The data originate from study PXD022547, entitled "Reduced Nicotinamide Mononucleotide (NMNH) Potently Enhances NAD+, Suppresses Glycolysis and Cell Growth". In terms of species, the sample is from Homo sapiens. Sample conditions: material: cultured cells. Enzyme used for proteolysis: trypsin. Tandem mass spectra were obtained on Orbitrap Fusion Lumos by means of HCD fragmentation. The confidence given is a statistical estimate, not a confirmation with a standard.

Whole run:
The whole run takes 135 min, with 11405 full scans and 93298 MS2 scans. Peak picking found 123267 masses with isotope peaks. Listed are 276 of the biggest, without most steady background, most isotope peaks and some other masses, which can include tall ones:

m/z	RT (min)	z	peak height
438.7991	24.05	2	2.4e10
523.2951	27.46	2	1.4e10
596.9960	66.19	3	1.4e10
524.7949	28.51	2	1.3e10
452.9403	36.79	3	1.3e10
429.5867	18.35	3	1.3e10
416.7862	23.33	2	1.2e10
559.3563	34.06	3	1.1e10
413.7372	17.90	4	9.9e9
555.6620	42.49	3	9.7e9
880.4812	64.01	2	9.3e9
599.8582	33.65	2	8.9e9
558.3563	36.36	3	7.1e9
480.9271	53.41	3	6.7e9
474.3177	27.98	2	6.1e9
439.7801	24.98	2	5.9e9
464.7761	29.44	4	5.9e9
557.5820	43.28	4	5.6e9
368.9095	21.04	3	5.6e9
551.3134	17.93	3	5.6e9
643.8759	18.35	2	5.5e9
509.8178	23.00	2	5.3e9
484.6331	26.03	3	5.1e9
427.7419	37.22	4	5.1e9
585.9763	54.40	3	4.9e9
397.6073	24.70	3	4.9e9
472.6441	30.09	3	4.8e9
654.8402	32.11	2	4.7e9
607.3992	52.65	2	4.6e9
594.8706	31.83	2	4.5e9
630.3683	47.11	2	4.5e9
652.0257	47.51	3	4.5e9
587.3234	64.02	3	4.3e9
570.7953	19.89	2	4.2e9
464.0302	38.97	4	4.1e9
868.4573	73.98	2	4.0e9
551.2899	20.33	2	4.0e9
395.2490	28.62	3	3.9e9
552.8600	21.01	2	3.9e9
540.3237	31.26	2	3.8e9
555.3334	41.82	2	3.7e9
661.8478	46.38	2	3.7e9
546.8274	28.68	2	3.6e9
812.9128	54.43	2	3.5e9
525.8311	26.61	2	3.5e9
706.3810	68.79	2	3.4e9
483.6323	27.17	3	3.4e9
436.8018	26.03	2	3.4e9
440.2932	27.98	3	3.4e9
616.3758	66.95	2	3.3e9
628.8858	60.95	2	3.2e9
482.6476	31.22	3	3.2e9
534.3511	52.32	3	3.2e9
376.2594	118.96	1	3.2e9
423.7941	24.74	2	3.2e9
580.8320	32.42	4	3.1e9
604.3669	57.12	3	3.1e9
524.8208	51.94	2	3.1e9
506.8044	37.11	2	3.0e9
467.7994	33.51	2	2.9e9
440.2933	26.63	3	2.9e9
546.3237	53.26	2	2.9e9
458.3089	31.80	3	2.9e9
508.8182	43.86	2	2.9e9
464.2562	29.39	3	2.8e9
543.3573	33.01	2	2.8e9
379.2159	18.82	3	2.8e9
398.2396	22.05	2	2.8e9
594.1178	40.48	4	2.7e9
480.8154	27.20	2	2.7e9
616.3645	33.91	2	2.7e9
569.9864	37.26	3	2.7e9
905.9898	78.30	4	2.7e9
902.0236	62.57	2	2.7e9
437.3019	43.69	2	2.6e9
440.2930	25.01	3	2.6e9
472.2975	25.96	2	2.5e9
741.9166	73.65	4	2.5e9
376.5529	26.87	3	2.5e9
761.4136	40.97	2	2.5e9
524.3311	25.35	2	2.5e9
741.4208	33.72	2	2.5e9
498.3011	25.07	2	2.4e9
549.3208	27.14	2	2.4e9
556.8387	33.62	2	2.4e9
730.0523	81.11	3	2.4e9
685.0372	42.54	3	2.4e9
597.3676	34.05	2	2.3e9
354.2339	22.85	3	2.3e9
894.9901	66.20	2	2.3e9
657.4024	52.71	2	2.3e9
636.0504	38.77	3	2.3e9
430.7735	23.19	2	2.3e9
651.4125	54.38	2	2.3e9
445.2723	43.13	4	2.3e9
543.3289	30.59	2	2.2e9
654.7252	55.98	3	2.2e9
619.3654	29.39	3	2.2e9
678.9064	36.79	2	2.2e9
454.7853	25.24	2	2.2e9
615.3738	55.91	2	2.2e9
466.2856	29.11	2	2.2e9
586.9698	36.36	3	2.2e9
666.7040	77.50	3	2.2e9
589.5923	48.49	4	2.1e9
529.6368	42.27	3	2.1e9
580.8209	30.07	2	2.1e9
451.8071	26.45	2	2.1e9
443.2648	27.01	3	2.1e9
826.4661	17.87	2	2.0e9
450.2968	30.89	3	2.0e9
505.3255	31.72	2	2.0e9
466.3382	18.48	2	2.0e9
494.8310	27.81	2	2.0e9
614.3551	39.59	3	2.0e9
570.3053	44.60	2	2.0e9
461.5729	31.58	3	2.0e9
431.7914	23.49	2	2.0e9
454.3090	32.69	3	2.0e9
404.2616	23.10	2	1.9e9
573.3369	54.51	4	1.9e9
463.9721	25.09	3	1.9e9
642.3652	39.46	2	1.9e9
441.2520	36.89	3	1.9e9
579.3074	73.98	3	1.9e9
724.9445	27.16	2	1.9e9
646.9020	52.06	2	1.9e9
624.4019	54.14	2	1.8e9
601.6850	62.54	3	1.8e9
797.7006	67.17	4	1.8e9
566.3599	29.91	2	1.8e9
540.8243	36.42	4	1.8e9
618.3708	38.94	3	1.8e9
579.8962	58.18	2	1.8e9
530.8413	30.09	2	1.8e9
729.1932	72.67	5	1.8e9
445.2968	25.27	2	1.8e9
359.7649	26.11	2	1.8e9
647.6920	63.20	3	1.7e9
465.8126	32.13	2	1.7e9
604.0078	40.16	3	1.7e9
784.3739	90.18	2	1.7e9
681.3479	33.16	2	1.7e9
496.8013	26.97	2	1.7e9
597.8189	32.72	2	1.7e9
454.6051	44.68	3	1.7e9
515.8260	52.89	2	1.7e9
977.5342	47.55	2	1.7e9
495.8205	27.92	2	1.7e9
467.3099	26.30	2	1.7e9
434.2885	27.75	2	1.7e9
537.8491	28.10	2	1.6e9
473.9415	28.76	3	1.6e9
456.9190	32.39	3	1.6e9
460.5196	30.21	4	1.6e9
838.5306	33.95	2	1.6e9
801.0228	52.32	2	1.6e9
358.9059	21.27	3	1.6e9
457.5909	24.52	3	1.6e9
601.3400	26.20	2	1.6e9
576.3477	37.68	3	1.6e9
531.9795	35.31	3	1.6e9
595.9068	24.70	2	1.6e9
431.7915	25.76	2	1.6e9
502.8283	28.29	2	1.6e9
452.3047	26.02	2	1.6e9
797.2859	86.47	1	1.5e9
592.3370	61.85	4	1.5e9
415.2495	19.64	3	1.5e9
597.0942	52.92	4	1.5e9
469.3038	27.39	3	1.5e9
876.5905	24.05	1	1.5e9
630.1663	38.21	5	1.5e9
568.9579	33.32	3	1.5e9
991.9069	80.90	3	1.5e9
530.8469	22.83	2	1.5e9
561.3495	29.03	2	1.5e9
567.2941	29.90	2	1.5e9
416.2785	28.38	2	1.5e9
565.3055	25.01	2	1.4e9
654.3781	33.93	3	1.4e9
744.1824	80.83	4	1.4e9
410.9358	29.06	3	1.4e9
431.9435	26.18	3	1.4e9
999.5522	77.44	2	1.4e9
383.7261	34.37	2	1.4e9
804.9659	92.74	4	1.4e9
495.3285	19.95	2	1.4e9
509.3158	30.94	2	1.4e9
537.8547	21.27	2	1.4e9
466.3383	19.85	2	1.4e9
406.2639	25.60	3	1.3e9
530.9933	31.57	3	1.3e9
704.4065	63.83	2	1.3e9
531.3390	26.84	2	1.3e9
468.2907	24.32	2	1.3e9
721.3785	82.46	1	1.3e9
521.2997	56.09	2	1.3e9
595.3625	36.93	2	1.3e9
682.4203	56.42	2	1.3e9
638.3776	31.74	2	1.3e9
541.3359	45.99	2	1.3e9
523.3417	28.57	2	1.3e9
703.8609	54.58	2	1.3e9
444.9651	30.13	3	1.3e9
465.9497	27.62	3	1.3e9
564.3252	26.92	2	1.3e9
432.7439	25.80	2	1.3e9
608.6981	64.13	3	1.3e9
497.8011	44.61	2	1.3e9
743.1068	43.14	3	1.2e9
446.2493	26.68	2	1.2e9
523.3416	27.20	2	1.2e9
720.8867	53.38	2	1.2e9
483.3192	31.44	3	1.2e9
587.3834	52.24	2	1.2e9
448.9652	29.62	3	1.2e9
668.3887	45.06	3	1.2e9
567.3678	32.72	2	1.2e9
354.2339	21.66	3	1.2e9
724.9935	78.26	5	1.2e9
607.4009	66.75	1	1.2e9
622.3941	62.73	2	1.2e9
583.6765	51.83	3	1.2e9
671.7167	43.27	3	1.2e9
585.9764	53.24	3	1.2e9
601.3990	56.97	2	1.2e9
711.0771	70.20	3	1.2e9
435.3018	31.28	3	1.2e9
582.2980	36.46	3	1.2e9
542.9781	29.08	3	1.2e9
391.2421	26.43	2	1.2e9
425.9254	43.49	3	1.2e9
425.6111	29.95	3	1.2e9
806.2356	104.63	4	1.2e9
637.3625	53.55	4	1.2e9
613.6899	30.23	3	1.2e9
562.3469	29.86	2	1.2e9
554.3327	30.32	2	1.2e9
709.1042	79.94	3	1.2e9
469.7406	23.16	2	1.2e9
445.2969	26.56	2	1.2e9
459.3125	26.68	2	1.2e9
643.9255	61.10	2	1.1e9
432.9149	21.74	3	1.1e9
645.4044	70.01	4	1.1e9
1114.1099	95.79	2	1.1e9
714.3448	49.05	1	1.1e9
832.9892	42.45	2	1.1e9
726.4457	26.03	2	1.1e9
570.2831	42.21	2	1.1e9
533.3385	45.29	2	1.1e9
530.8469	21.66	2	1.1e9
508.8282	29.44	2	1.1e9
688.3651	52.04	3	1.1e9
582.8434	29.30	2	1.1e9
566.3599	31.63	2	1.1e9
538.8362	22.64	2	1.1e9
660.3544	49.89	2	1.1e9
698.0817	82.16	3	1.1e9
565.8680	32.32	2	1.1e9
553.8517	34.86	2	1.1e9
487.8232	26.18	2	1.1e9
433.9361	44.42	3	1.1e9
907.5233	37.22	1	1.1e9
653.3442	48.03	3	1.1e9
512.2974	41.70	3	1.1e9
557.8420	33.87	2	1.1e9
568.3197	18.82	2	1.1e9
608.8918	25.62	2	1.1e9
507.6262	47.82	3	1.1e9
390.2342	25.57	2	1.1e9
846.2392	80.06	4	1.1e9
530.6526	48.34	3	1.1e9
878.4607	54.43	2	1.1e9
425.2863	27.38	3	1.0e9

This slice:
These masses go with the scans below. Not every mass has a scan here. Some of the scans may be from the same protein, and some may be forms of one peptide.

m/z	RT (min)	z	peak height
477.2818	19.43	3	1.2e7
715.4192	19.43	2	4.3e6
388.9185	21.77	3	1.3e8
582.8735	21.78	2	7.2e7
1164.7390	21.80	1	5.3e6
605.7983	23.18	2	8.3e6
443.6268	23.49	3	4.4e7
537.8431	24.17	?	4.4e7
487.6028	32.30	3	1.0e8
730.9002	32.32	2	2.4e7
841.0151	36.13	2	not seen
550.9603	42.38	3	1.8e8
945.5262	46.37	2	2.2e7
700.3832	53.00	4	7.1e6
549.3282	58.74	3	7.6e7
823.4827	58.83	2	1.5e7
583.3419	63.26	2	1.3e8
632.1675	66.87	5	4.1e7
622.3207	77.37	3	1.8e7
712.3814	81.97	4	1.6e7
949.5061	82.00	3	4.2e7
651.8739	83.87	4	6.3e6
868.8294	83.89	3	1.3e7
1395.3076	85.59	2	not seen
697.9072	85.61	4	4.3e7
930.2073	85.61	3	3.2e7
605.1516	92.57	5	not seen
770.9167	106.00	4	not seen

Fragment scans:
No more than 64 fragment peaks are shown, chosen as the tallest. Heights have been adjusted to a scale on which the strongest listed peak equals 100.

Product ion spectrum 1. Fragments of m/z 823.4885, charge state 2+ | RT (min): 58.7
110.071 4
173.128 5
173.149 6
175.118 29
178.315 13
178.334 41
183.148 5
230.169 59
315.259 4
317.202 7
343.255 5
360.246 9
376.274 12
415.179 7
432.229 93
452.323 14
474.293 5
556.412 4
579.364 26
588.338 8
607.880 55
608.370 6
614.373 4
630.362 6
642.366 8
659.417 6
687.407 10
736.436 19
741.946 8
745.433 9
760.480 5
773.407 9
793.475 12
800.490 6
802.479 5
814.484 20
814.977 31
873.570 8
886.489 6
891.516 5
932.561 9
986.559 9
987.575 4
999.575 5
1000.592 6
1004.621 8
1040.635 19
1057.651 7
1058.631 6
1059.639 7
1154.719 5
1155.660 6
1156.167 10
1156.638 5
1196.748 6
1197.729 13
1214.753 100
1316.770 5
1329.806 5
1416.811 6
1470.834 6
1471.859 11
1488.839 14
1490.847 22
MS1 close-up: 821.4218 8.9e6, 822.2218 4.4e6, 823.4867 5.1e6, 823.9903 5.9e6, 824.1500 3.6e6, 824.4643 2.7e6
Peak assignments: 175.118 [y1 +R], 760.480 [y4 +LK(tmt)D], 873.570 [y5 +L], 1004.621 [y6 +M], 1214.753 [y8 +PI], 607.880 [y8^2], 317.202 [b1 +(tmt)-S], 432.229 [b2 +D], 642.366 [b4 +PI], 773.407 [b5 +M], 886.489 [b6 +L], 999.575 [b7 +L], 1471.859 [b9 +K(tmt)D], 736.436 [b9^2], 987.575 [y6-NH3], 1196.748 [y8-H2O], 1197.729 [y8-NH3], 614.373 [a4], 814.484 [precursor-H2O^2], 814.977 [precursor-NH3^2], 230.169 [cleaved tag]
Top candidate: (tmt)-SDPIMLLK(tmt)DR [very high, 99%]
From: Pyruvate dehydrogenase E1 component subunit alpha, somatic form, mitochondrial (PDHA1, P08559)

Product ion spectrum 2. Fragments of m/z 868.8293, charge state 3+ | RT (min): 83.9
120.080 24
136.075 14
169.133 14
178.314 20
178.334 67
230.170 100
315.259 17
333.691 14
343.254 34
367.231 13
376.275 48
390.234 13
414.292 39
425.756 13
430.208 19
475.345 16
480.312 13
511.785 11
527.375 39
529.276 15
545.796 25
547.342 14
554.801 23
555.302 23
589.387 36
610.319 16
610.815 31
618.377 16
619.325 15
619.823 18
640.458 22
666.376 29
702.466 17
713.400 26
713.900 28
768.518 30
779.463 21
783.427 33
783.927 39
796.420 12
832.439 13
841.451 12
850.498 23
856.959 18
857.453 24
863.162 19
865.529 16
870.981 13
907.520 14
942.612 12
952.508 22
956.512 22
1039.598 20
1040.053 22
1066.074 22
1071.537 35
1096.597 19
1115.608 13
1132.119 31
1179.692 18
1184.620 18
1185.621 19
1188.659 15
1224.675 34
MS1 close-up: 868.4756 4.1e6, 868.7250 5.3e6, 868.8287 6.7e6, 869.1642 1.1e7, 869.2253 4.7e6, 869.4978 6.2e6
Peak assignments: 376.275 [y1 +K(tmt)], 475.345 [y2 +V], 589.387 [y3 +N], 702.466 [y4 +I], 865.529 [y5 +Y], 1179.692 [y8 +SNL], 783.427 [y11^2 +RDD], 343.254 [b1 +(tmt)-L], 414.292 [b2 +A], 527.375 [b3 +I], 640.458 [b4 +L], 768.518 [b5 +Q], 713.400 [b11^2], 315.259 [a1], 863.162 [precursor-NH3^3], 136.075 [imm(Y)], 230.170 [cleaved tag], 713.900 [b11^2 iso1], 783.927 [y11^2 iso1]
Top candidate: (tmt)-LAILQVGN(deam)RDDSNLYINVK(tmt) [high, 90%]
From: C-1-tetrahydrofolate synthase, cytoplasmic (MTHFD1, P11586)

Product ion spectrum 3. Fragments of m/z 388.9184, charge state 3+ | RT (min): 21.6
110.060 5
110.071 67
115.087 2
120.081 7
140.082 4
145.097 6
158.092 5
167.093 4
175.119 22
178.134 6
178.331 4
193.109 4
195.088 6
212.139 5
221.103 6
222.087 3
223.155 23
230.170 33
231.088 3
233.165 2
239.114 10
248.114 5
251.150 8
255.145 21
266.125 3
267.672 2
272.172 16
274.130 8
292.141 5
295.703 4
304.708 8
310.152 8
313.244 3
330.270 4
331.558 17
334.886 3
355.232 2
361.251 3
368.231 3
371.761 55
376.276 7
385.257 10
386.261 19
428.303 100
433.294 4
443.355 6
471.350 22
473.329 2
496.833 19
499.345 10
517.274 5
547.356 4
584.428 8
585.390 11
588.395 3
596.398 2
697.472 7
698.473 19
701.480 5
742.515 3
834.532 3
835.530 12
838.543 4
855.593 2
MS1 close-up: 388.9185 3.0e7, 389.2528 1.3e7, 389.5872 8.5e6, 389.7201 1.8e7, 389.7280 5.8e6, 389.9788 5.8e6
Peak assignments: 175.119 [y1 +R], 272.172 [y2 +P], 385.257 [y3 +L], 742.515 [y4 +K(tmt)], 371.761 [y4^2], 855.593 [y5 +I], 428.303 [y5^2], 496.833 [y6^2 +H], 331.558 [y6^3], 547.356 [y7^2 +T], 310.152 [b3 +ATH], 158.092 [y1-NH3], 255.145 [y2-NH3], 368.231 [y3-NH3], 292.141 [b3-H2O], 145.097 [a2], 221.103 [int(TH-H2O)], 223.155 [int(HI-CO)], 239.114 [int(TH)], 251.150 [int(HI)], 443.355 [int(IK(tmt)-CO)], 471.350 [int(IK(tmt))], 110.071 [imm(H)], 230.170 [cleaved tag]
Top candidate: ATHIK(tmt)LPR [very high, 99%]
From: C-1-tetrahydrofolate synthase, cytoplasmic (MTHFD1, P11586)

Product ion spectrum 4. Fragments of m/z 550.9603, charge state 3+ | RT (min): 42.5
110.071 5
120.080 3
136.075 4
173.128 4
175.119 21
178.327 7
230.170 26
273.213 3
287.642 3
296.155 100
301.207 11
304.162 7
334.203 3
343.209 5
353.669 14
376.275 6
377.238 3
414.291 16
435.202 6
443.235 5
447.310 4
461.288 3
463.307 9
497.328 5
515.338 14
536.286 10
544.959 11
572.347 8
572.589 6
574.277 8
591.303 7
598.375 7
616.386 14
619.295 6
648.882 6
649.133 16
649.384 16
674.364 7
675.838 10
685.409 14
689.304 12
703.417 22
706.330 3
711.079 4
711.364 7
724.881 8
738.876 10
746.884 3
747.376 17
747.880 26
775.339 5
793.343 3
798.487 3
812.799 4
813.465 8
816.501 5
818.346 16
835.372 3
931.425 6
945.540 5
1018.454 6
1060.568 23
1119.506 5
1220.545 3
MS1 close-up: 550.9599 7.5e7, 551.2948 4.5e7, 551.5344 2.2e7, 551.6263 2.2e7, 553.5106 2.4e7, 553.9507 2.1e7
Peak assignments: 175.119 [y1 +R], 304.162 [y2 +E], 591.303 [y4 +MR], 296.155 [y4^2], 706.330 [y5 +D], 353.669 [y5^2], 835.372 [y6 +E], 619.295 [y10^2], 675.838 [y11^2 +L], 301.207 [b1 +(tmt)-A], 414.291 [b2 +L], 515.338 [b3 +T], 616.386 [b4 +T], 703.417 [b5 +S], 816.501 [b6 +L], 945.540 [b7 +E], 1060.568 [b8 +D], 674.364 [b10^2 +MR], 738.876 [b11^2 +E], 443.235 [y3-NH3], 574.277 [y4-NH3], 287.642 [y4-NH3^2], 689.304 [y5-NH3], 818.346 [y6-NH3], 931.425 [y7-NH3], 1018.454 [y8-NH3], 1119.506 [y9-NH3], 497.328 [b3-H2O], 598.375 [b4-H2O], 685.409 [b5-H2O], 798.487 [b6-H2O], 273.213 [a1], 544.959 [precursor-H2O^3], 230.170 [cleaved tag]
Top candidate: (tmt)-ALTTSLEDMRER [very high, 99%]
From: C-1-tetrahydrofolate synthase, cytoplasmic (MTHFD1, P11586)

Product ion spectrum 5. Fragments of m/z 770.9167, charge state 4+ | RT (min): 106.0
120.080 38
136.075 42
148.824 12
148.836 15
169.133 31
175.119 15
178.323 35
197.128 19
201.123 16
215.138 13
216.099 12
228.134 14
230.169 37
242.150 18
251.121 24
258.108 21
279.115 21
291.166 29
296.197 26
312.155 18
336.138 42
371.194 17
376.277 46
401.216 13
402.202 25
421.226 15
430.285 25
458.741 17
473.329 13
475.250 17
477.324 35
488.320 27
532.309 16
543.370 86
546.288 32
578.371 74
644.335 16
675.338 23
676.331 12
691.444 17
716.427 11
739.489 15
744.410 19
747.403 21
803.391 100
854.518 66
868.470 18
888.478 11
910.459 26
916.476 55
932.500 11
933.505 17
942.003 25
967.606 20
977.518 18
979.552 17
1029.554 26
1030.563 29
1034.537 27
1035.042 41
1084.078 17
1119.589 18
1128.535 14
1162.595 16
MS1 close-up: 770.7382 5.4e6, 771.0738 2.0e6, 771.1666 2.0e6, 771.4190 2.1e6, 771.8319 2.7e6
Peak assignments: 175.119 [y1 +R], 488.320 [y4 +LIS], 716.427 [y6 +LD], 932.500 [y8 +SE], 1162.595 [y10 +TE], 868.470 [y13^2 +K(tmt)TD], 942.003 [y14^2 +F], 977.518 [y15^2 +A], 1034.537 [y16^2 +N], 1084.078 [y17^2 +V], 1119.589 [y18^2 +A], 279.115 [b2 +MF], 336.138 [b3 +G], 744.410 [b7], 251.121 [a2], 296.197 [int(PVV)], 120.080 [imm(F)], 230.169 [cleaved tag], 1035.042 [y16^2 iso1]
Top candidate: MFGIPVVVAVNAFK(tmt)TDTESELDLISR [very high, 99%]
From: C-1-tetrahydrofolate synthase, cytoplasmic (MTHFD1, P11586)

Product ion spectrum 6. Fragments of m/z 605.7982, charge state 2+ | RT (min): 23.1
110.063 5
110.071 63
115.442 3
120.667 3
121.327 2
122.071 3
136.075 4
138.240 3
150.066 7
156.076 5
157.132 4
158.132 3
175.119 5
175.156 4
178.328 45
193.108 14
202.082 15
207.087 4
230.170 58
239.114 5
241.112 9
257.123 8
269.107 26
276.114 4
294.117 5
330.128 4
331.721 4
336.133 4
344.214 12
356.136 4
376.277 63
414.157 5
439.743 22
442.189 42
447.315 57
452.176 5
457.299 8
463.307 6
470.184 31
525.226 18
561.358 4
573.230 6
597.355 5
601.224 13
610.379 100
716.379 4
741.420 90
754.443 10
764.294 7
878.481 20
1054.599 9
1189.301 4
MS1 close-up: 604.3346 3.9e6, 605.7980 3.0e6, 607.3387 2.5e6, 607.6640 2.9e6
Peak assignments: 376.277 [y1 +K(tmt)], 447.315 [y2 +A], 610.379 [y3 +Y], 741.420 [y4 +M], 878.481 [y5 +H], 439.743 [y5^2], 202.082 [b3 +GGS], 470.184 [b5 +MH], 601.224 [b6 +M], 764.294 [b7 +Y], 452.176 [b5-H2O], 442.189 [a5], 573.230 [a6], 241.112 [int(MH-CO)], 269.107 [int(MH)], 110.071 [imm(H)], 136.075 [imm(Y)], 230.170 [cleaved tag]
Top candidate: GGSMHMYAK(tmt) [very high, 99%]
From: Pyruvate dehydrogenase E1 component subunit alpha, somatic form, mitochondrial (PDHA1, P08559)

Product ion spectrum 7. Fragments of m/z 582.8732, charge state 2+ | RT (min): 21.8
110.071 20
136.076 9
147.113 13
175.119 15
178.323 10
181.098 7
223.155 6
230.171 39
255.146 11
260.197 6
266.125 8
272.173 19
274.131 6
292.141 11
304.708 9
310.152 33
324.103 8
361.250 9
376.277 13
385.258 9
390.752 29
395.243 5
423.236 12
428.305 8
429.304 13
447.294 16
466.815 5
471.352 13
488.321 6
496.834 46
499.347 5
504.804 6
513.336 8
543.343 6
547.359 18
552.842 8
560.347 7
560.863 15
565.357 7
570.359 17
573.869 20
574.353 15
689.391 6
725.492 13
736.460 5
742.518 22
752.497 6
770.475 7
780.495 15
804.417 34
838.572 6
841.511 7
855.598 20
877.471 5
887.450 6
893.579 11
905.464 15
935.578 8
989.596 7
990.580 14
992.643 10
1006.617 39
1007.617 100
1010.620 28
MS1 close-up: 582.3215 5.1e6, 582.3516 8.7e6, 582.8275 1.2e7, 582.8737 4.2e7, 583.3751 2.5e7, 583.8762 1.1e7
Same neutral mass as scan 3, in a different charge state and at about the same time. Recurring here: scan 3's y1, y2, y3, y4, y5, y5^2, y6^2 and y7^2.
Peak assignments: 175.119 [y1 +R], 272.173 [y2 +P], 385.258 [y3 +L], 742.518 [y4 +K(tmt)], 855.598 [y5 +I], 428.305 [y5^2], 496.834 [y6^2 +H], 547.359 [y7^2 +T], 310.152 [b3 +ATH], 423.236 [b4 +I], 780.495 [b5 +K(tmt)], 390.752 [b5^2], 893.579 [b6 +L], 447.294 [b6^2], 255.146 [y2-NH3], 725.492 [y4-NH3], 838.572 [y5-NH3], 488.321 [y6-NH3^2], 292.141 [b3-H2O], 395.243 [a4], 752.497 [a5], 573.869 [precursor-H2O^2], 471.352 [int(IK(tmt))], 110.071 [imm(H)], 230.171 [cleaved tag]
Top candidate: ATHIK(tmt)LPR [very high, 99%]
From: C-1-tetrahydrofolate synthase, cytoplasmic (MTHFD1, P11586)

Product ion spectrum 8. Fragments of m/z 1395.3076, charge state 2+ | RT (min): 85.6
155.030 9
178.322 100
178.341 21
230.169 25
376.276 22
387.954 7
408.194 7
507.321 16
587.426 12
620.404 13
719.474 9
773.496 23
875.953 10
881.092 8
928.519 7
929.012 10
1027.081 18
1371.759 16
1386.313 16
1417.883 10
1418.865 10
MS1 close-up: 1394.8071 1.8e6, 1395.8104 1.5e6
Peak assignments: 376.276 [y1 +K(tmt)], 507.321 [y2 +M], 620.404 [y3 +L], 719.474 [y4 +V], 1417.883 [y12], 773.496 [b3 +(tmt)-K(tmt)GE], 1371.759 [b9], 928.519 [b15^2], 1386.313 [precursor-NH3^2], 230.169 [cleaved tag], 929.012 [b15^2 iso1]
Top candidate: (tmt)-K(tmt)GEPVSAEDLGVSGALTVLMK(tmt) with an M+1 precursor [high, 90%]
From: C-1-tetrahydrofolate synthase, cytoplasmic (MTHFD1, P11586)

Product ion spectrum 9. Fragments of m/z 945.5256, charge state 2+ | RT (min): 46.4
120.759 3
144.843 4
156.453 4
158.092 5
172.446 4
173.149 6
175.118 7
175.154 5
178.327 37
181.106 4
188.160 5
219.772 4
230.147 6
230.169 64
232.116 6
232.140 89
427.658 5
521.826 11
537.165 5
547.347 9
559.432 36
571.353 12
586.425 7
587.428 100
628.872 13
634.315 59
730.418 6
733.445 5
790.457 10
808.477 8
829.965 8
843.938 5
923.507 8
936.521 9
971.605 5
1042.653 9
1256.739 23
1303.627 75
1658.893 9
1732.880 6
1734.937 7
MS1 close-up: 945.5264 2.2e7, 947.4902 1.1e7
Peak assignments: 175.118 [y1 +R], 232.140 [y2 +G], 634.315 [y6], 1303.627 [y12], 587.428 [b1 +(tmt)-K(tmt)], 971.605 [b4 +PWT], 1042.653 [b5 +A], 571.353 [b6^2 +V], 1256.739 [b7 +D], 628.872 [b7^2], 829.965 [b11^2], 158.092 [y1-NH3], 559.432 [a1], 936.521 [precursor-H2O^2], 230.169 [cleaved tag]
Top candidate: (tmt)-K(tmt)PWTAVDTSVDGR [very high, 99%]
From: Cation-independent mannose-6-phosphate receptor (IGF2R, P11717)

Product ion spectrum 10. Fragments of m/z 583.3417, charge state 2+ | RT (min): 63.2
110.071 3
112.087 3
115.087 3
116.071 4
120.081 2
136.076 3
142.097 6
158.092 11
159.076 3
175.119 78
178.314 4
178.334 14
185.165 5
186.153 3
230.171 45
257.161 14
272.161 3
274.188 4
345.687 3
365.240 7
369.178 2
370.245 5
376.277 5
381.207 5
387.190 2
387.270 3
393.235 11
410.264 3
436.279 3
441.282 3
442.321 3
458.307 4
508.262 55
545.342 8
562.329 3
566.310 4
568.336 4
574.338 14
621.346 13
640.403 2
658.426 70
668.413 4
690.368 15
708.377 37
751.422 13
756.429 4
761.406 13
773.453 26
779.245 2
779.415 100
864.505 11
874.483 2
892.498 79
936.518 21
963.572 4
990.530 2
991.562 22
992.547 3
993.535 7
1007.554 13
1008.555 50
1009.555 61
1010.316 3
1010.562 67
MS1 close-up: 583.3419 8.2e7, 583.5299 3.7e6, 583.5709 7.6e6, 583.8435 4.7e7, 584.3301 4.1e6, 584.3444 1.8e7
Peak assignments: 175.119 [y1 +R], 274.188 [y2 +V], 387.270 [y3 +L], 458.307 [y4 +A], 545.342 [y5 +S], 658.426 [y6 +L], 773.453 [y7 +D], 393.235 [b1 +(tmt)-Y], 508.262 [b2 +D], 621.346 [b3 +L], 708.377 [b4 +S], 779.415 [b5 +A], 892.498 [b6 +L], 991.562 [b7 +V], 158.092 [y1-NH3], 257.161 [y2-NH3], 370.245 [y3-NH3], 441.282 [y4-NH3], 756.429 [y7-NH3], 690.368 [b4-H2O], 761.406 [b5-H2O], 874.483 [b6-H2O], 365.240 [a1], 751.422 [a5], 864.505 [a6], 963.572 [a7], 574.338 [precursor-H2O^2], 159.076 [int(SA)], 272.161 [int(LSA)], 387.190 [int(DLSA)], 112.087 [imm(R-NH3)], 136.076 [imm(Y)], 230.171 [cleaved tag]
Top candidate: (tmt)-YDLSALVR [very high, 99%]
From: Cation-independent mannose-6-phosphate receptor (IGF2R, P11717)

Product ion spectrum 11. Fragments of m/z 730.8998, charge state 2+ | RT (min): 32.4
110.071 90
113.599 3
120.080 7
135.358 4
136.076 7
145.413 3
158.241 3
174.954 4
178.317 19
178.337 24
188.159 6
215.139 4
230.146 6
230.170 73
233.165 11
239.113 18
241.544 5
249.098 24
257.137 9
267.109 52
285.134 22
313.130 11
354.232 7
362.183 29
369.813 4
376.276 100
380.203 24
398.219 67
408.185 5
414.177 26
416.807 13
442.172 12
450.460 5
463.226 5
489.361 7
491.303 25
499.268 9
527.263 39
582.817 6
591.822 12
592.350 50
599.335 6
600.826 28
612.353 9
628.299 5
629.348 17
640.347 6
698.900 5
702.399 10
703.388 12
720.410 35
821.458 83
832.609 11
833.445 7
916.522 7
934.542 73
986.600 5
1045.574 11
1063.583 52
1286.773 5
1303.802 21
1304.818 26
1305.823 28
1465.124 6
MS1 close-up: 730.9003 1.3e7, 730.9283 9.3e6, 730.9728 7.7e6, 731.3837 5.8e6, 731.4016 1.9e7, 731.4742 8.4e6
Peak assignments: 376.276 [y1 +K(tmt)], 491.303 [y2 +D], 592.350 [y3 +T], 720.410 [y4 +Q], 821.458 [y5 +T], 934.542 [y6 +L], 1063.583 [y7 +E], 600.826 [y8^2 +H], 398.219 [b3 +IFH], 527.263 [b4 +E], 640.347 [b5 +L], 702.399 [y4-H2O], 703.388 [y4-NH3], 1045.574 [y7-H2O], 591.822 [y8-H2O^2], 233.165 [a2], 499.268 [a4], 612.353 [a5], 215.139 [int(LT)], 239.113 [int(HE-CO)], 249.098 [int(HE-H2O)], 257.137 [int(FH-CO)], 267.109 [int(HE)], 285.134 [int(FH)], 414.177 [int(FHE)], 110.071 [imm(H)], 120.080 [imm(F)], 230.170 [cleaved tag]
Top candidate: IFHELTQTDK(tmt) [very high, 99%]
From: C-1-tetrahydrofolate synthase, cytoplasmic (MTHFD1, P11586)

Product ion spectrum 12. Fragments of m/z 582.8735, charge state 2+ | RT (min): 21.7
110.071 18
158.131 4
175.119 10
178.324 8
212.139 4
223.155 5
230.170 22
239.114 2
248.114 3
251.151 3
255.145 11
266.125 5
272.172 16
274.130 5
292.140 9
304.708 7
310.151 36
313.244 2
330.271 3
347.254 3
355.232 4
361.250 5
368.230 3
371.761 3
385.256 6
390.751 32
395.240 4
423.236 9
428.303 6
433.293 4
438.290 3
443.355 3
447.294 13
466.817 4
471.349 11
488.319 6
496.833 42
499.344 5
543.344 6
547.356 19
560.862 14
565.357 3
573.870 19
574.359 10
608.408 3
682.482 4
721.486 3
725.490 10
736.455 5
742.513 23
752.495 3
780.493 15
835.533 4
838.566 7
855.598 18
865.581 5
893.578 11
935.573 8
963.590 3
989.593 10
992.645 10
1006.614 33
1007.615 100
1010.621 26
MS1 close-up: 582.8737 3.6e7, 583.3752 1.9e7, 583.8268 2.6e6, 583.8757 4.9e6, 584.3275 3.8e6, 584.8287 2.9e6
The same precursor as scan 7 and at about the same time. The peaks in common include scan 7's y1, y2, y3, y4, y5, y5^2, y6^2 and y7^2.
Peak assignments: 175.119 [y1 +R], 272.172 [y2 +P], 385.256 [y3 +L], 742.513 [y4 +K(tmt)], 371.761 [y4^2], 855.598 [y5 +I], 428.303 [y5^2], 496.833 [y6^2 +H], 547.356 [y7^2 +T], 310.151 [b3 +ATH], 423.236 [b4 +I], 780.493 [b5 +K(tmt)], 390.751 [b5^2], 893.578 [b6 +L], 447.294 [b6^2], 255.145 [y2-NH3], 368.230 [y3-NH3], 725.490 [y4-NH3], 838.566 [y5-NH3], 488.319 [y6-NH3^2], 292.140 [b3-H2O], 438.290 [b6-H2O^2], 395.240 [a4], 752.495 [a5], 865.581 [a6], 573.870 [precursor-H2O^2], 574.359 [precursor-NH3^2], 223.155 [int(HI-CO)], 239.114 [int(TH)], 251.151 [int(HI)], 443.355 [int(IK(tmt)-CO)], 471.349 [int(IK(tmt))], 608.408 [int(HIK(tmt))], 110.071 [imm(H)], 230.170 [cleaved tag]
Top candidate: ATHIK(tmt)LPR [very high, 99%]
From: C-1-tetrahydrofolate synthase, cytoplasmic (MTHFD1, P11586)

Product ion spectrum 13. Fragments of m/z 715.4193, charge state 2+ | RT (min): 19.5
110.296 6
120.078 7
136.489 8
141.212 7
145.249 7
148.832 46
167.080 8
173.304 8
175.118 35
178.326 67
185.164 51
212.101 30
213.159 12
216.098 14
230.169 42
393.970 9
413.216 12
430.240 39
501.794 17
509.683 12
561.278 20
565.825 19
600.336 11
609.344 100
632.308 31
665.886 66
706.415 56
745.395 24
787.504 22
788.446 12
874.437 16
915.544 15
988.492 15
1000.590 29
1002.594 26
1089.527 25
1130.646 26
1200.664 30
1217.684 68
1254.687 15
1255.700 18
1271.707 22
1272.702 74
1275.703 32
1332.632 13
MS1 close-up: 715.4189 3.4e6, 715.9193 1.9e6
Peak assignments: 175.118 [y1 +R], 430.240 [y4 +PAS], 787.504 [y5 +K(tmt)], 915.544 [y6 +Q], 1002.594 [y7 +S], 501.794 [y7^2], 1130.646 [y9 +GA], 565.825 [y9^2], 1217.684 [y10 +S], 609.344 [y10^2], 665.886 [y11^2 +L], 213.159 [b2 +VL], 1000.590 [b8], 1255.700 [b11 +PAS], 413.216 [y4-NH3], 1200.664 [y10-NH3], 600.336 [y10-H2O^2], 185.164 [a2], 706.415 [precursor-H2O^2], 216.098 [int(SQ)], 230.169 [cleaved tag]
Top candidate: VLSGASQK(tmt)PASR [very high, 99%]
From: Pyruvate dehydrogenase E1 component subunit alpha, somatic form, mitochondrial (PDHA1, P08559)

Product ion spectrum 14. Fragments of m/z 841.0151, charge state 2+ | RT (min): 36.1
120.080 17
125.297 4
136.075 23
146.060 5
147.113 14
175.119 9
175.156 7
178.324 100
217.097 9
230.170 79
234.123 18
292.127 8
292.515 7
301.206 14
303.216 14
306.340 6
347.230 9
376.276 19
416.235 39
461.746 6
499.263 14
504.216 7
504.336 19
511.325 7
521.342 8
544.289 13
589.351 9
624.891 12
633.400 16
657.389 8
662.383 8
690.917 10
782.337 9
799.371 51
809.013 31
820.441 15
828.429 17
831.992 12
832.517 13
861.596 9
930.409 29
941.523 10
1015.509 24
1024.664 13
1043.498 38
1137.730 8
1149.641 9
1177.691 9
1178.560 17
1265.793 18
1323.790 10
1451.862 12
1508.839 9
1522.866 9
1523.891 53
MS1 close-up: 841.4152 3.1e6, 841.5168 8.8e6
Peak assignments: 376.276 [y1 +K(tmt)], 504.336 [y2 +Q], 861.596 [y3 +K(tmt)], 1024.664 [y4 +Y], 1137.730 [y5 +L], 1265.793 [y6 +Q], 633.400 [y6^2], 690.917 [y7^2 +D], 301.206 [b1 +(tmt)-A], 416.235 [b2 +D], 544.289 [b3 +Q], 657.389 [b4 +L], 820.441 [b5 +Y], 1177.691 [b6 +K(tmt)], 589.351 [b6^2], 624.891 [y6-NH3^2], 832.517 [precursor-NH3^2], 136.075 [imm(Y)], 230.170 [cleaved tag]
Top candidate: (tmt)-ADQLYK(tmt)QK(tmt) [very high, 99%]
From: Pyruvate dehydrogenase E1 component subunit alpha, somatic form, mitochondrial (PDHA1, P08559) (or a close relative)

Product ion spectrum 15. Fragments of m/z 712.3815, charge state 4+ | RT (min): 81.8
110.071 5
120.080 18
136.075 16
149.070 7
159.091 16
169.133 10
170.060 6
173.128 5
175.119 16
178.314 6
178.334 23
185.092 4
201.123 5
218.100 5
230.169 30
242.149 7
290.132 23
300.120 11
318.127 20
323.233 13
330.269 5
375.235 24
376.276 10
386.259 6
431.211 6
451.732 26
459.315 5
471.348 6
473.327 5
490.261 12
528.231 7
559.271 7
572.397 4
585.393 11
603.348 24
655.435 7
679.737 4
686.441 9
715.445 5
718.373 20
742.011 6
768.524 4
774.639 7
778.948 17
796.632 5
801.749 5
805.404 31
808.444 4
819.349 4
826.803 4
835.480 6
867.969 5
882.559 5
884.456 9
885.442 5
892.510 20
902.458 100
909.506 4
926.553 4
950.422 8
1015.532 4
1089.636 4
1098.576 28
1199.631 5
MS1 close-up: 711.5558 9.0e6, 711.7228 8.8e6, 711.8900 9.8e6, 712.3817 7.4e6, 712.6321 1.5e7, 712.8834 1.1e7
Peak assignments: 175.119 [y1 +R], 375.235 [y3 +IS], 490.261 [y4 +D], 603.348 [y5 +I], 718.373 [y6 +D], 805.404 [y7 +S], 902.458 [y8 +P], 451.732 [y8^2], 1098.576 [y10 +PV], 1199.631 [y11 +T], 778.948 [y12^2 +K(tmt)], 835.480 [y13^2 +L], 892.510 [y14^2 +N], 318.127 [b2 +WM], 431.211 [b3 +I], 559.271 [b4 +Q], 950.422 [b7 +YNN], 884.456 [y8-H2O], 885.442 [y8-NH3], 300.120 [b2-H2O], 819.349 [b6-NH3], 290.132 [a2], 173.128 [int(IS-CO)], 185.092 [int(PS)], 201.123 [int(IS)], 242.149 [int(IQ)], 459.315 [int(K(tmt)T)], 471.348 [int(LK(tmt))], 528.231 [int(PSDID)], 572.397 [int(LK(tmt)T)], 585.393 [int(NLK(tmt))], 655.435 [int(K(tmt)TPV)], 686.441 [int(NLK(tmt)T)], 136.075 [imm(Y)], 159.091 [imm(W)], 230.169 [cleaved tag]
Top candidate: WMIQYNNLNLK(tmt)TPVPSDIDISR [very high, 99%]
From: C-1-tetrahydrofolate synthase, cytoplasmic (MTHFD1, P11586)

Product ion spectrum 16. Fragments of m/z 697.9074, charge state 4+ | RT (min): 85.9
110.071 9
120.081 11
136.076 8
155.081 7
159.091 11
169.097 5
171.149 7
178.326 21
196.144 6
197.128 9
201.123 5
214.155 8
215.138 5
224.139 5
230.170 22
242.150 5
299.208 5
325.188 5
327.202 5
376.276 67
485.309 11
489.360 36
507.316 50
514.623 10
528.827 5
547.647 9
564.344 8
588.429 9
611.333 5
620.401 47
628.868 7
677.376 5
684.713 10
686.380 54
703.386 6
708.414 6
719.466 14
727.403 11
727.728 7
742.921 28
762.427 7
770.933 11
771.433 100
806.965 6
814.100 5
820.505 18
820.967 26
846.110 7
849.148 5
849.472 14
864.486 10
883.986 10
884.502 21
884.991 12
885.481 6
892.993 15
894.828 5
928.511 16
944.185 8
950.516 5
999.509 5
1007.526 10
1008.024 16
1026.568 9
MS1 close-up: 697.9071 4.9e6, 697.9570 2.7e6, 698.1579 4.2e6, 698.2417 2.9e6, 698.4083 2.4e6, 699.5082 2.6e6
Peak assignments: 376.276 [y1 +K(tmt)], 507.316 [y2 +M], 620.401 [y3 +L], 719.466 [y4 +V], 485.309 [b5^2], 528.827 [b6^2 +S], 564.344 [b7^2 +A], 628.868 [b8^2 +E], 686.380 [b9^2 +D], 742.921 [b10^2 +L], 771.433 [b11^2 +G], 820.967 [b12^2 +V], 864.486 [b13^2 +S], 892.993 [b14^2 +G], 928.511 [b15^2 +A], 677.376 [b9-H2O^2], 762.427 [b11-H2O^2], 883.986 [b14-H2O^2], 1026.568 [b17-H2O^2], 197.128 [int(PV)], 201.123 [int(TV)], 215.138 [int(LT)], 242.150 [int(GAL)], 230.170 [cleaved tag]
Top candidate: (tmt)-K(tmt)GEPVSAEDLGVSGALTVLMK(tmt) [very high, 99%]
From: C-1-tetrahydrofolate synthase, cytoplasmic (MTHFD1, P11586)

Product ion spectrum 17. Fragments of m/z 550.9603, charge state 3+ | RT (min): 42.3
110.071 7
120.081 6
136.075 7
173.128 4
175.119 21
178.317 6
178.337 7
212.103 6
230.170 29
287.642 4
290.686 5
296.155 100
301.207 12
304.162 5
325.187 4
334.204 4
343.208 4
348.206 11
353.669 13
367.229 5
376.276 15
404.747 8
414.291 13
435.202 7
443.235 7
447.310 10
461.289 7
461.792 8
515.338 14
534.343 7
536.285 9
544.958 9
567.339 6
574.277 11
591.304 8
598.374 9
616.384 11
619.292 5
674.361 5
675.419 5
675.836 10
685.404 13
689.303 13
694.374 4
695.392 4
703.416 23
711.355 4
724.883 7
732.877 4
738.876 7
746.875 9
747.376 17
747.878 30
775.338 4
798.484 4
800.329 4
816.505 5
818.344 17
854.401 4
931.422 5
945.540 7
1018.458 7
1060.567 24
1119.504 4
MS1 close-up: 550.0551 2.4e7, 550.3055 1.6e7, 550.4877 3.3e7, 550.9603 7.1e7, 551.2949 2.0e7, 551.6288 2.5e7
Same precursor as scan 4 and at about the same time. The peaks in common include that scan's b11^2, y1, y2, y4, y4^2, y5^2, y10^2 and y11^2.
Peak assignments: 175.119 [y1 +R], 304.162 [y2 +E], 591.304 [y4 +MR], 296.155 [y4^2], 353.669 [y5^2 +D], 619.292 [y10^2], 675.836 [y11^2 +L], 301.207 [b1 +(tmt)-A], 414.291 [b2 +L], 515.338 [b3 +T], 616.384 [b4 +T], 703.416 [b5 +S], 816.505 [b6 +L], 945.540 [b7 +E], 1060.567 [b8 +D], 674.361 [b10^2 +MR], 738.876 [b11^2 +E], 443.235 [y3-NH3], 574.277 [y4-NH3], 287.642 [y4-NH3^2], 689.303 [y5-NH3], 818.344 [y6-NH3], 931.422 [y7-NH3], 1018.458 [y8-NH3], 1119.504 [y9-NH3], 598.374 [b4-H2O], 685.404 [b5-H2O], 798.484 [b6-H2O], 675.419 [a5], 544.958 [precursor-H2O^3], 230.170 [cleaved tag]
Top candidate: (tmt)-ALTTSLEDMRER [very high, 99%]
From: C-1-tetrahydrofolate synthase, cytoplasmic (MTHFD1, P11586)

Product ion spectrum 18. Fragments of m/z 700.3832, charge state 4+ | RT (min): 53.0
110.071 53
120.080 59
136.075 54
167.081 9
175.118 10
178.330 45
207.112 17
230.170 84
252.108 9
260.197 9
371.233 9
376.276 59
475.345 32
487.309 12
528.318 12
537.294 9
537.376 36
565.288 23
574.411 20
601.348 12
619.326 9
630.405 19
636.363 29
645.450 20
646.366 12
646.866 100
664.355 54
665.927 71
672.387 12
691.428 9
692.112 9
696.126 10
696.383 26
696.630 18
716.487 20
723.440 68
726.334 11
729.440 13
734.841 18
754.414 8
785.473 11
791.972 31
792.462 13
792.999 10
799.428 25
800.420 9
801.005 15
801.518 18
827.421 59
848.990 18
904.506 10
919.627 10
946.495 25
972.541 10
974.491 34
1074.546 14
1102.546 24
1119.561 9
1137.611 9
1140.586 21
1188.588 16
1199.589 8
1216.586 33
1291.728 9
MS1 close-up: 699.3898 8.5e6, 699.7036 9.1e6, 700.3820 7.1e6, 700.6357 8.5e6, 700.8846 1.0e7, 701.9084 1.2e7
Peak assignments: 376.276 [y1 +K(tmt)], 475.345 [y2 +V], 574.411 [y3 +V], 645.450 [y4 +A], 716.487 [y5 +A], 537.376 [y6^2 +K(tmt)], 630.405 [y8^2 +AD], 665.927 [y9^2 +A], 723.440 [y10^2 +D], 791.972 [y11^2 +H], 528.318 [y11^3], 848.990 [y12^2 +N], 565.288 [b5], 664.355 [b6 +V], 827.421 [b7 +Y], 974.491 [b8 +F], 1102.546 [b9 +Q], 1216.586 [b10 +N], 734.841 [b12^2 +HD], 904.506 [y13-NH3^2], 726.334 [b12-NH3^2], 537.294 [a5], 636.363 [a6], 799.428 [a7], 946.495 [a8], 1074.546 [a9], 1188.588 [a10], 696.126 [precursor-NH3^4], 252.108 [int(NH)], 110.071 [imm(H)], 120.080 [imm(F)], 136.075 [imm(Y)], 230.170 [cleaved tag], 696.383 [precursor-NH3^4 iso1], 696.630 [precursor-NH3^4 iso2]
Top candidate: RGFGFVYFQNHDAADK(tmt)AAVVK(tmt) [very high, 99%]
From: Heterogeneous nuclear ribonucleoprotein A0 (HNRNPA0, Q13151)

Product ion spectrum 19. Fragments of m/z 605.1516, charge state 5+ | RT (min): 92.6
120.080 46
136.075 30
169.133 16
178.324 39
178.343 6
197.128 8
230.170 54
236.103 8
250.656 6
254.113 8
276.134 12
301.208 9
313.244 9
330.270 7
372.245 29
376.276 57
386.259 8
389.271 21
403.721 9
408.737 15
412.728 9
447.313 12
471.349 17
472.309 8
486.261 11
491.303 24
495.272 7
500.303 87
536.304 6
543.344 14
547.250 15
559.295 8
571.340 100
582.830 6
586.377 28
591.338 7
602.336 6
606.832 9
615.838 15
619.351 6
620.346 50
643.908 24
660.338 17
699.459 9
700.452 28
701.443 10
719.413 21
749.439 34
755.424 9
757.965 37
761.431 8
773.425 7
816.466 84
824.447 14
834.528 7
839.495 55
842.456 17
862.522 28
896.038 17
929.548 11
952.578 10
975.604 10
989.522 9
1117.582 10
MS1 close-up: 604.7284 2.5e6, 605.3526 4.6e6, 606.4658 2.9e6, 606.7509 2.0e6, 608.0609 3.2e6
Peak assignments: 376.276 [y1 +K(tmt)], 491.303 [y2 +D], 620.346 [y3 +E], 719.413 [y4 +V], 816.466 [y5 +P], 408.737 [y5^2], 929.548 [y6 +L], 643.908 [y7^2 +K(tmt)], 700.452 [y8^2 +L], 757.965 [y9^2 +D], 839.495 [y10^2 +Y], 896.038 [y11^2 +L], 952.578 [y12^2 +L], 301.208 [b1 +(tmt)-A], 372.245 [b2 +A], 500.303 [b3 +Q], 571.340 [b4 +A], 755.424 [b6 +PS], 842.456 [b7 +S], 989.522 [b8 +F], 1117.582 [b9 +Q], 602.336 [y3-H2O], 824.447 [b7-H2O], 472.309 [a3], 543.344 [a4], 169.133 [int(PV-CO)], 197.128 [int(PV)], 276.134 [int(FQ)], 471.349 [int(LK(tmt))], 547.250 [int(PSSFQ)], 586.377 [int(DLK(tmt))], 660.338 [int(PSSFQL)], 699.459 [int(DLK(tmt)L)], 749.439 [int(YDLK(tmt))], 120.080 [imm(F)], 136.075 [imm(Y)], 230.170 [cleaved tag]
Top candidate: (tmt)-AAQAPSSFQLLYDLK(tmt)LPVEDK(tmt) with an M+1 precursor [very high, 99%]
From: C-1-tetrahydrofolate synthase, cytoplasmic (MTHFD1, P11586)

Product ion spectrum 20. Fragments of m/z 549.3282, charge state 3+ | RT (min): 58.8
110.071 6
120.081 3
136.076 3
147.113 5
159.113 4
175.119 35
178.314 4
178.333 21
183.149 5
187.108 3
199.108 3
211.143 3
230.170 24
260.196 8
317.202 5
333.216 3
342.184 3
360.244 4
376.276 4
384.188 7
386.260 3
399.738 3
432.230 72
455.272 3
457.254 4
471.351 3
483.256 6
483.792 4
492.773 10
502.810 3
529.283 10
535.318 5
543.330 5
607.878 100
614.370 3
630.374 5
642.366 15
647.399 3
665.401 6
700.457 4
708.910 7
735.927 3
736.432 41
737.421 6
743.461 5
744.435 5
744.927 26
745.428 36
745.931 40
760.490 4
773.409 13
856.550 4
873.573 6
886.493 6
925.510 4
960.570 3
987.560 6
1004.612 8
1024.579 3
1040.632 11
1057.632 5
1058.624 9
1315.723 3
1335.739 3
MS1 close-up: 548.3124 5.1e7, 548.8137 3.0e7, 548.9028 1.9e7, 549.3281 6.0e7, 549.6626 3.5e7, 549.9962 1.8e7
Same neutral mass as scan 1, in a different charge state and at about the same time. Shared peaks include that scan's b5, b6, b9^2, y1, y4, y5, y6 and y8^2.
Peak assignments: 175.119 [y1 +R], 647.399 [y3 +K(tmt)D], 760.490 [y4 +L], 873.573 [y5 +L], 1004.612 [y6 +M], 502.810 [y6^2], 607.878 [y8^2 +PI], 317.202 [b1 +(tmt)-S], 432.230 [b2 +D], 529.283 [b3 +P], 642.366 [b4 +I], 773.409 [b5 +M], 886.493 [b6 +L], 736.432 [b9^2 +LK(tmt)D], 630.374 [y3-NH3], 743.461 [y4-NH3], 856.550 [y5-NH3], 614.370 [a4], 543.330 [precursor-H2O^3], 183.149 [int(PI-CO)], 211.143 [int(PI)], 342.184 [int(PIM)], 455.272 [int(PIML)], 471.351 [int(LK(tmt))], 230.170 [cleaved tag]
Top candidate: (tmt)-SDPIMLLK(tmt)DR [very high, 99%]
From: Pyruvate dehydrogenase E1 component subunit alpha, somatic form, mitochondrial (PDHA1, P08559)

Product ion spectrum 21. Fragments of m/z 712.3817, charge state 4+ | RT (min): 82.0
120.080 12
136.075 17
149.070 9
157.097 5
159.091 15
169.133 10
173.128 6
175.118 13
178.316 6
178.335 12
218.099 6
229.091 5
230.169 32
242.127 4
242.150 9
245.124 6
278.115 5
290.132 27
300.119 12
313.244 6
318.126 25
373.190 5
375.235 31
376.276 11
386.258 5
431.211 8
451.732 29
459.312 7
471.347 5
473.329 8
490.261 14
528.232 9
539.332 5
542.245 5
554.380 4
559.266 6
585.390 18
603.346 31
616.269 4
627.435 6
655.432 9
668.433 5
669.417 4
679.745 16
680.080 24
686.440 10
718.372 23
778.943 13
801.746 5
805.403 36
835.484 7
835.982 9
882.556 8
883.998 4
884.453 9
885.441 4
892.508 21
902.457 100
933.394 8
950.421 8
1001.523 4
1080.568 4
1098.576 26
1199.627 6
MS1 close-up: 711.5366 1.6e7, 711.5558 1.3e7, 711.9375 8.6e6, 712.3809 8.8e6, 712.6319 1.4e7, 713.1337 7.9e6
Same precursor as scan 15 and at about the same time. Shared peaks include scan 15's y7, y8, y8^2, y10, y11, y12^2, y13^2 and y14^2.
Peak assignments: 175.118 [y1 +R], 375.235 [y3 +IS], 490.261 [y4 +D], 603.346 [y5 +I], 718.372 [y6 +D], 805.403 [y7 +S], 902.457 [y8 +P], 451.732 [y8^2], 1001.523 [y9 +V], 1098.576 [y10 +P], 1199.627 [y11 +T], 778.943 [y12^2 +K(tmt)], 835.484 [y13^2 +L], 892.508 [y14^2 +N], 318.126 [b2 +WM], 431.211 [b3 +I], 559.266 [b4 +Q], 950.421 [b7 +YNN], 245.124 [y2-NH3], 884.453 [y8-H2O], 1080.568 [y10-H2O], 883.998 [y14-NH3^2], 300.119 [b2-H2O], 542.245 [b4-NH3], 933.394 [b7-NH3], 290.132 [a2], 229.091 [int(NN)], 242.150 [int(IQ)], 278.115 [int(YN)], 373.190 [int(MIQ)], 459.312 [int(K(tmt)T)], 471.347 [int(LK(tmt))], 528.232 [int(PSDID)], 585.390 [int(NLK(tmt))], 655.432 [int(K(tmt)TPV)], 686.440 [int(NLK(tmt)T)], 136.075 [imm(Y)], 159.091 [imm(W)], 230.169 [cleaved tag], 835.982 [y13^2 iso1]
Top candidate: WMIQYNNLNLK(tmt)TPVPSDIDISR [very high, 99%]
From: C-1-tetrahydrofolate synthase, cytoplasmic (MTHFD1, P11586)

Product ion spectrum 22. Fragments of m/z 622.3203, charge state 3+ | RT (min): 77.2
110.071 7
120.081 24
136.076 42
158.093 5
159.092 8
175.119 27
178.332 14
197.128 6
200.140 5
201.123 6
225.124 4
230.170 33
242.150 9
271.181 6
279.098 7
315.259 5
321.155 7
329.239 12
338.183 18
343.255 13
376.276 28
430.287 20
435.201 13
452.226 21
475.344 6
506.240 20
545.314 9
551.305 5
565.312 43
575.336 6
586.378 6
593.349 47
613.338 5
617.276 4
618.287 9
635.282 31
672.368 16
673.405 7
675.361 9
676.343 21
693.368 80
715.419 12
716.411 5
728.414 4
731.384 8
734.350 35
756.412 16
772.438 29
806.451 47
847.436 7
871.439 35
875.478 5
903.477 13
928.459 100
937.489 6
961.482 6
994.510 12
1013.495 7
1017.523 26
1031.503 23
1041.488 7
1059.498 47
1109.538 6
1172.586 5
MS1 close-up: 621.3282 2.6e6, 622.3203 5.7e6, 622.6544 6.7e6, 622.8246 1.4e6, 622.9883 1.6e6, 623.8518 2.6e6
Peak assignments: 175.119 [y1 +R], 338.183 [y2 +Y], 452.226 [y3 +N], 565.312 [y4 +L], 693.368 [y5 +Q], 806.451 [y6 +I], 937.489 [y7 +M], 994.510 [y8 +G], 1109.538 [y9 +D], 343.255 [b1 +(tmt)-L], 430.287 [b2 +S], 593.349 [b3 +Y], 756.412 [b4 +Y], 871.439 [b5 +D], 928.459 [b6 +G], 1059.498 [b7 +M], 1172.586 [b8 +I], 158.093 [y1-NH3], 321.155 [y2-NH3], 435.201 [y3-NH3], 676.343 [y5-NH3], 575.336 [b3-H2O], 1041.488 [b7-H2O], 315.259 [a1], 728.414 [a4], 1031.503 [a7], 242.150 [int(IQ)], 279.098 [int(YD)], 136.076 [imm(Y)], 230.170 [cleaved tag]
Top candidate: (tmt)-LSYYDGMIQLNYR [very high, 99%]
From: Cation-independent mannose-6-phosphate receptor (IGF2R, P11717)

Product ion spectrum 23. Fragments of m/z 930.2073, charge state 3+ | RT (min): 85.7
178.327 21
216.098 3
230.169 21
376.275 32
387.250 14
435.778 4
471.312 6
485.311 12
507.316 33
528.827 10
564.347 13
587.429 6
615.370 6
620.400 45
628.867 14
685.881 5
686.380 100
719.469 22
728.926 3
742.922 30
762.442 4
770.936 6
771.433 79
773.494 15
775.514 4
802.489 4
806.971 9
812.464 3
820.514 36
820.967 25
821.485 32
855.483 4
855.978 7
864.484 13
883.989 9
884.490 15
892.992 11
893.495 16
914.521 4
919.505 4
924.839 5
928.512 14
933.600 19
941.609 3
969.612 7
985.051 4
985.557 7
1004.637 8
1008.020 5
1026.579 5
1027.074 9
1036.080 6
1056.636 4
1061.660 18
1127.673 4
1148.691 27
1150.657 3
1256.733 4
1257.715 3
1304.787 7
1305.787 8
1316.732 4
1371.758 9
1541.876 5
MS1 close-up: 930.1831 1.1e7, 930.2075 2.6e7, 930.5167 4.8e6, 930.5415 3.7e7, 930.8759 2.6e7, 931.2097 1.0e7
The same neutral mass as scan 16, in a different charge state and at about the same time. Recurring here: that scan's b12^2, b13^2, b14^2, b15^2, y1, y2, y3 and y4.
Peak assignments: 376.275 [y1 +K(tmt)], 507.316 [y2 +M], 620.400 [y3 +L], 719.469 [y4 +V], 820.514 [y5 +T], 933.600 [y6 +L], 1004.637 [y7 +A], 1061.660 [y8 +G], 1148.691 [y9 +S], 1304.787 [y11 +GV], 587.429 [b1 +(tmt)-K(tmt)], 773.494 [b3 +GE], 387.250 [b3^2], 435.778 [b4^2 +P], 969.612 [b5 +V], 485.311 [b5^2], 1056.636 [b6 +S], 528.827 [b6^2], 1127.673 [b7 +A], 564.347 [b7^2], 1256.733 [b8 +E], 628.867 [b8^2], 1371.758 [b9 +D], 686.380 [b9^2], 742.922 [b10^2 +L], 771.433 [b11^2 +G], 820.967 [b12^2 +V], 864.484 [b13^2 +S], 892.992 [b14^2 +G], 928.512 [b15^2 +A], 985.051 [b16^2 +L], 855.483 [b13-H2O^2], 855.978 [b13-NH3^2], 883.989 [b14-H2O^2], 919.505 [b15-H2O^2], 1026.579 [b17-H2O^2], 1027.074 [b17-NH3^2], 216.098 [int(SGA)], 230.169 [cleaved tag], 884.490 [b14-H2O^2 iso1], 893.495 [b14^2 iso1], 985.557 [b16^2 iso1], 1305.787 [y11 iso1]
Top candidate: (tmt)-K(tmt)GEPVSAEDLGVSGALTVLMK(tmt) [very high, 99%]
From: C-1-tetrahydrofolate synthase, cytoplasmic (MTHFD1, P11586)

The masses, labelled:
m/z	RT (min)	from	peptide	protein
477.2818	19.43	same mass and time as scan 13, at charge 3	VLSGASQK(tmt)PASR	PDHA1
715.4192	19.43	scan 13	VLSGASQK(tmt)PASR	PDHA1
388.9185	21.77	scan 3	ATHIK(tmt)LPR	MTHFD1
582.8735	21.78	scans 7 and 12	ATHIK(tmt)LPR	MTHFD1
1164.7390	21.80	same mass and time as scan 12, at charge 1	ATHIK(tmt)LPR	MTHFD1
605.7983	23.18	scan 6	GGSMHMYAK(tmt)	PDHA1
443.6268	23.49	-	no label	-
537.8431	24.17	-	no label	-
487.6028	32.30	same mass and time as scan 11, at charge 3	IFHELTQTDK(tmt)	MTHFD1
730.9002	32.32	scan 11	IFHELTQTDK(tmt)	MTHFD1
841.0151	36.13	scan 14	(tmt)-ADQLYK(tmt)QK(tmt)	PDHA1 (or a close relative)
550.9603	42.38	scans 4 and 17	(tmt)-ALTTSLEDMRER	MTHFD1
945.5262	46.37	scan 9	(tmt)-K(tmt)PWTAVDTSVDGR	IGF2R
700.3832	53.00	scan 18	RGFGFVYFQNHDAADK(tmt)AAVVK(tmt)	HNRNPA0
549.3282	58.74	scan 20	(tmt)-SDPIMLLK(tmt)DR	PDHA1
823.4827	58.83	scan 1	(tmt)-SDPIMLLK(tmt)DR	PDHA1
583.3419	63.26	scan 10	(tmt)-YDLSALVR	IGF2R
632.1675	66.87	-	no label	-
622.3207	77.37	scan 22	(tmt)-LSYYDGMIQLNYR	IGF2R
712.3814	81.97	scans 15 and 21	WMIQYNNLNLK(tmt)TPVPSDIDISR	MTHFD1
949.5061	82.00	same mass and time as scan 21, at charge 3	WMIQYNNLNLK(tmt)TPVPSDIDISR	MTHFD1
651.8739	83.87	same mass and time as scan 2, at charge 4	(tmt)-LAILQVGN(deam)RDDSNLYINVK(tmt)	MTHFD1
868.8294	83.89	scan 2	(tmt)-LAILQVGN(deam)RDDSNLYINVK(tmt)	MTHFD1
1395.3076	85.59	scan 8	(tmt)-K(tmt)GEPVSAEDLGVSGALTVLMK(tmt) with an M+1 precursor	MTHFD1
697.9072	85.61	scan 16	(tmt)-K(tmt)GEPVSAEDLGVSGALTVLMK(tmt)	MTHFD1
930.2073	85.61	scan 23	(tmt)-K(tmt)GEPVSAEDLGVSGALTVLMK(tmt)	MTHFD1
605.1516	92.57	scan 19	(tmt)-AAQAPSSFQLLYDLK(tmt)LPVEDK(tmt) with an M+1 precursor	MTHFD1
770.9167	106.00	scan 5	MFGIPVVVAVNAFK(tmt)TDTESELDLISR	MTHFD1

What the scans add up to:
- Scans 1, 6, 13, 14 and 20: 4 peptides of Pyruvate dehydrogenase E1 component subunit alpha, somatic form, mitochondrial (PDHA1, P08559). These scans cover residues 11-22, 78-85, 150-158 and 314-323 of its 390 residues. 1 of the peptides could also come from a close relative.
- Scans 2, 3, 4, 5, 7, 8, 11, 12, 15, 16, 17, 19, 21 and 23: 8 peptides of C-1-tetrahydrofolate synthase, cytoplasmic (MTHFD1, P11586). These scans cover residues 38-56, 67-74, 303-324, 464-473, 574-585, 596-616, 747-772 and 805-825 of its 935 residues.
- Scans 9, 10 and 22: 3 peptides of Cation-independent mannose-6-phosphate receptor (IGF2R, P11717). These scans cover residues 484-491, 698-710 and 1104-1116 of its 2491 residues.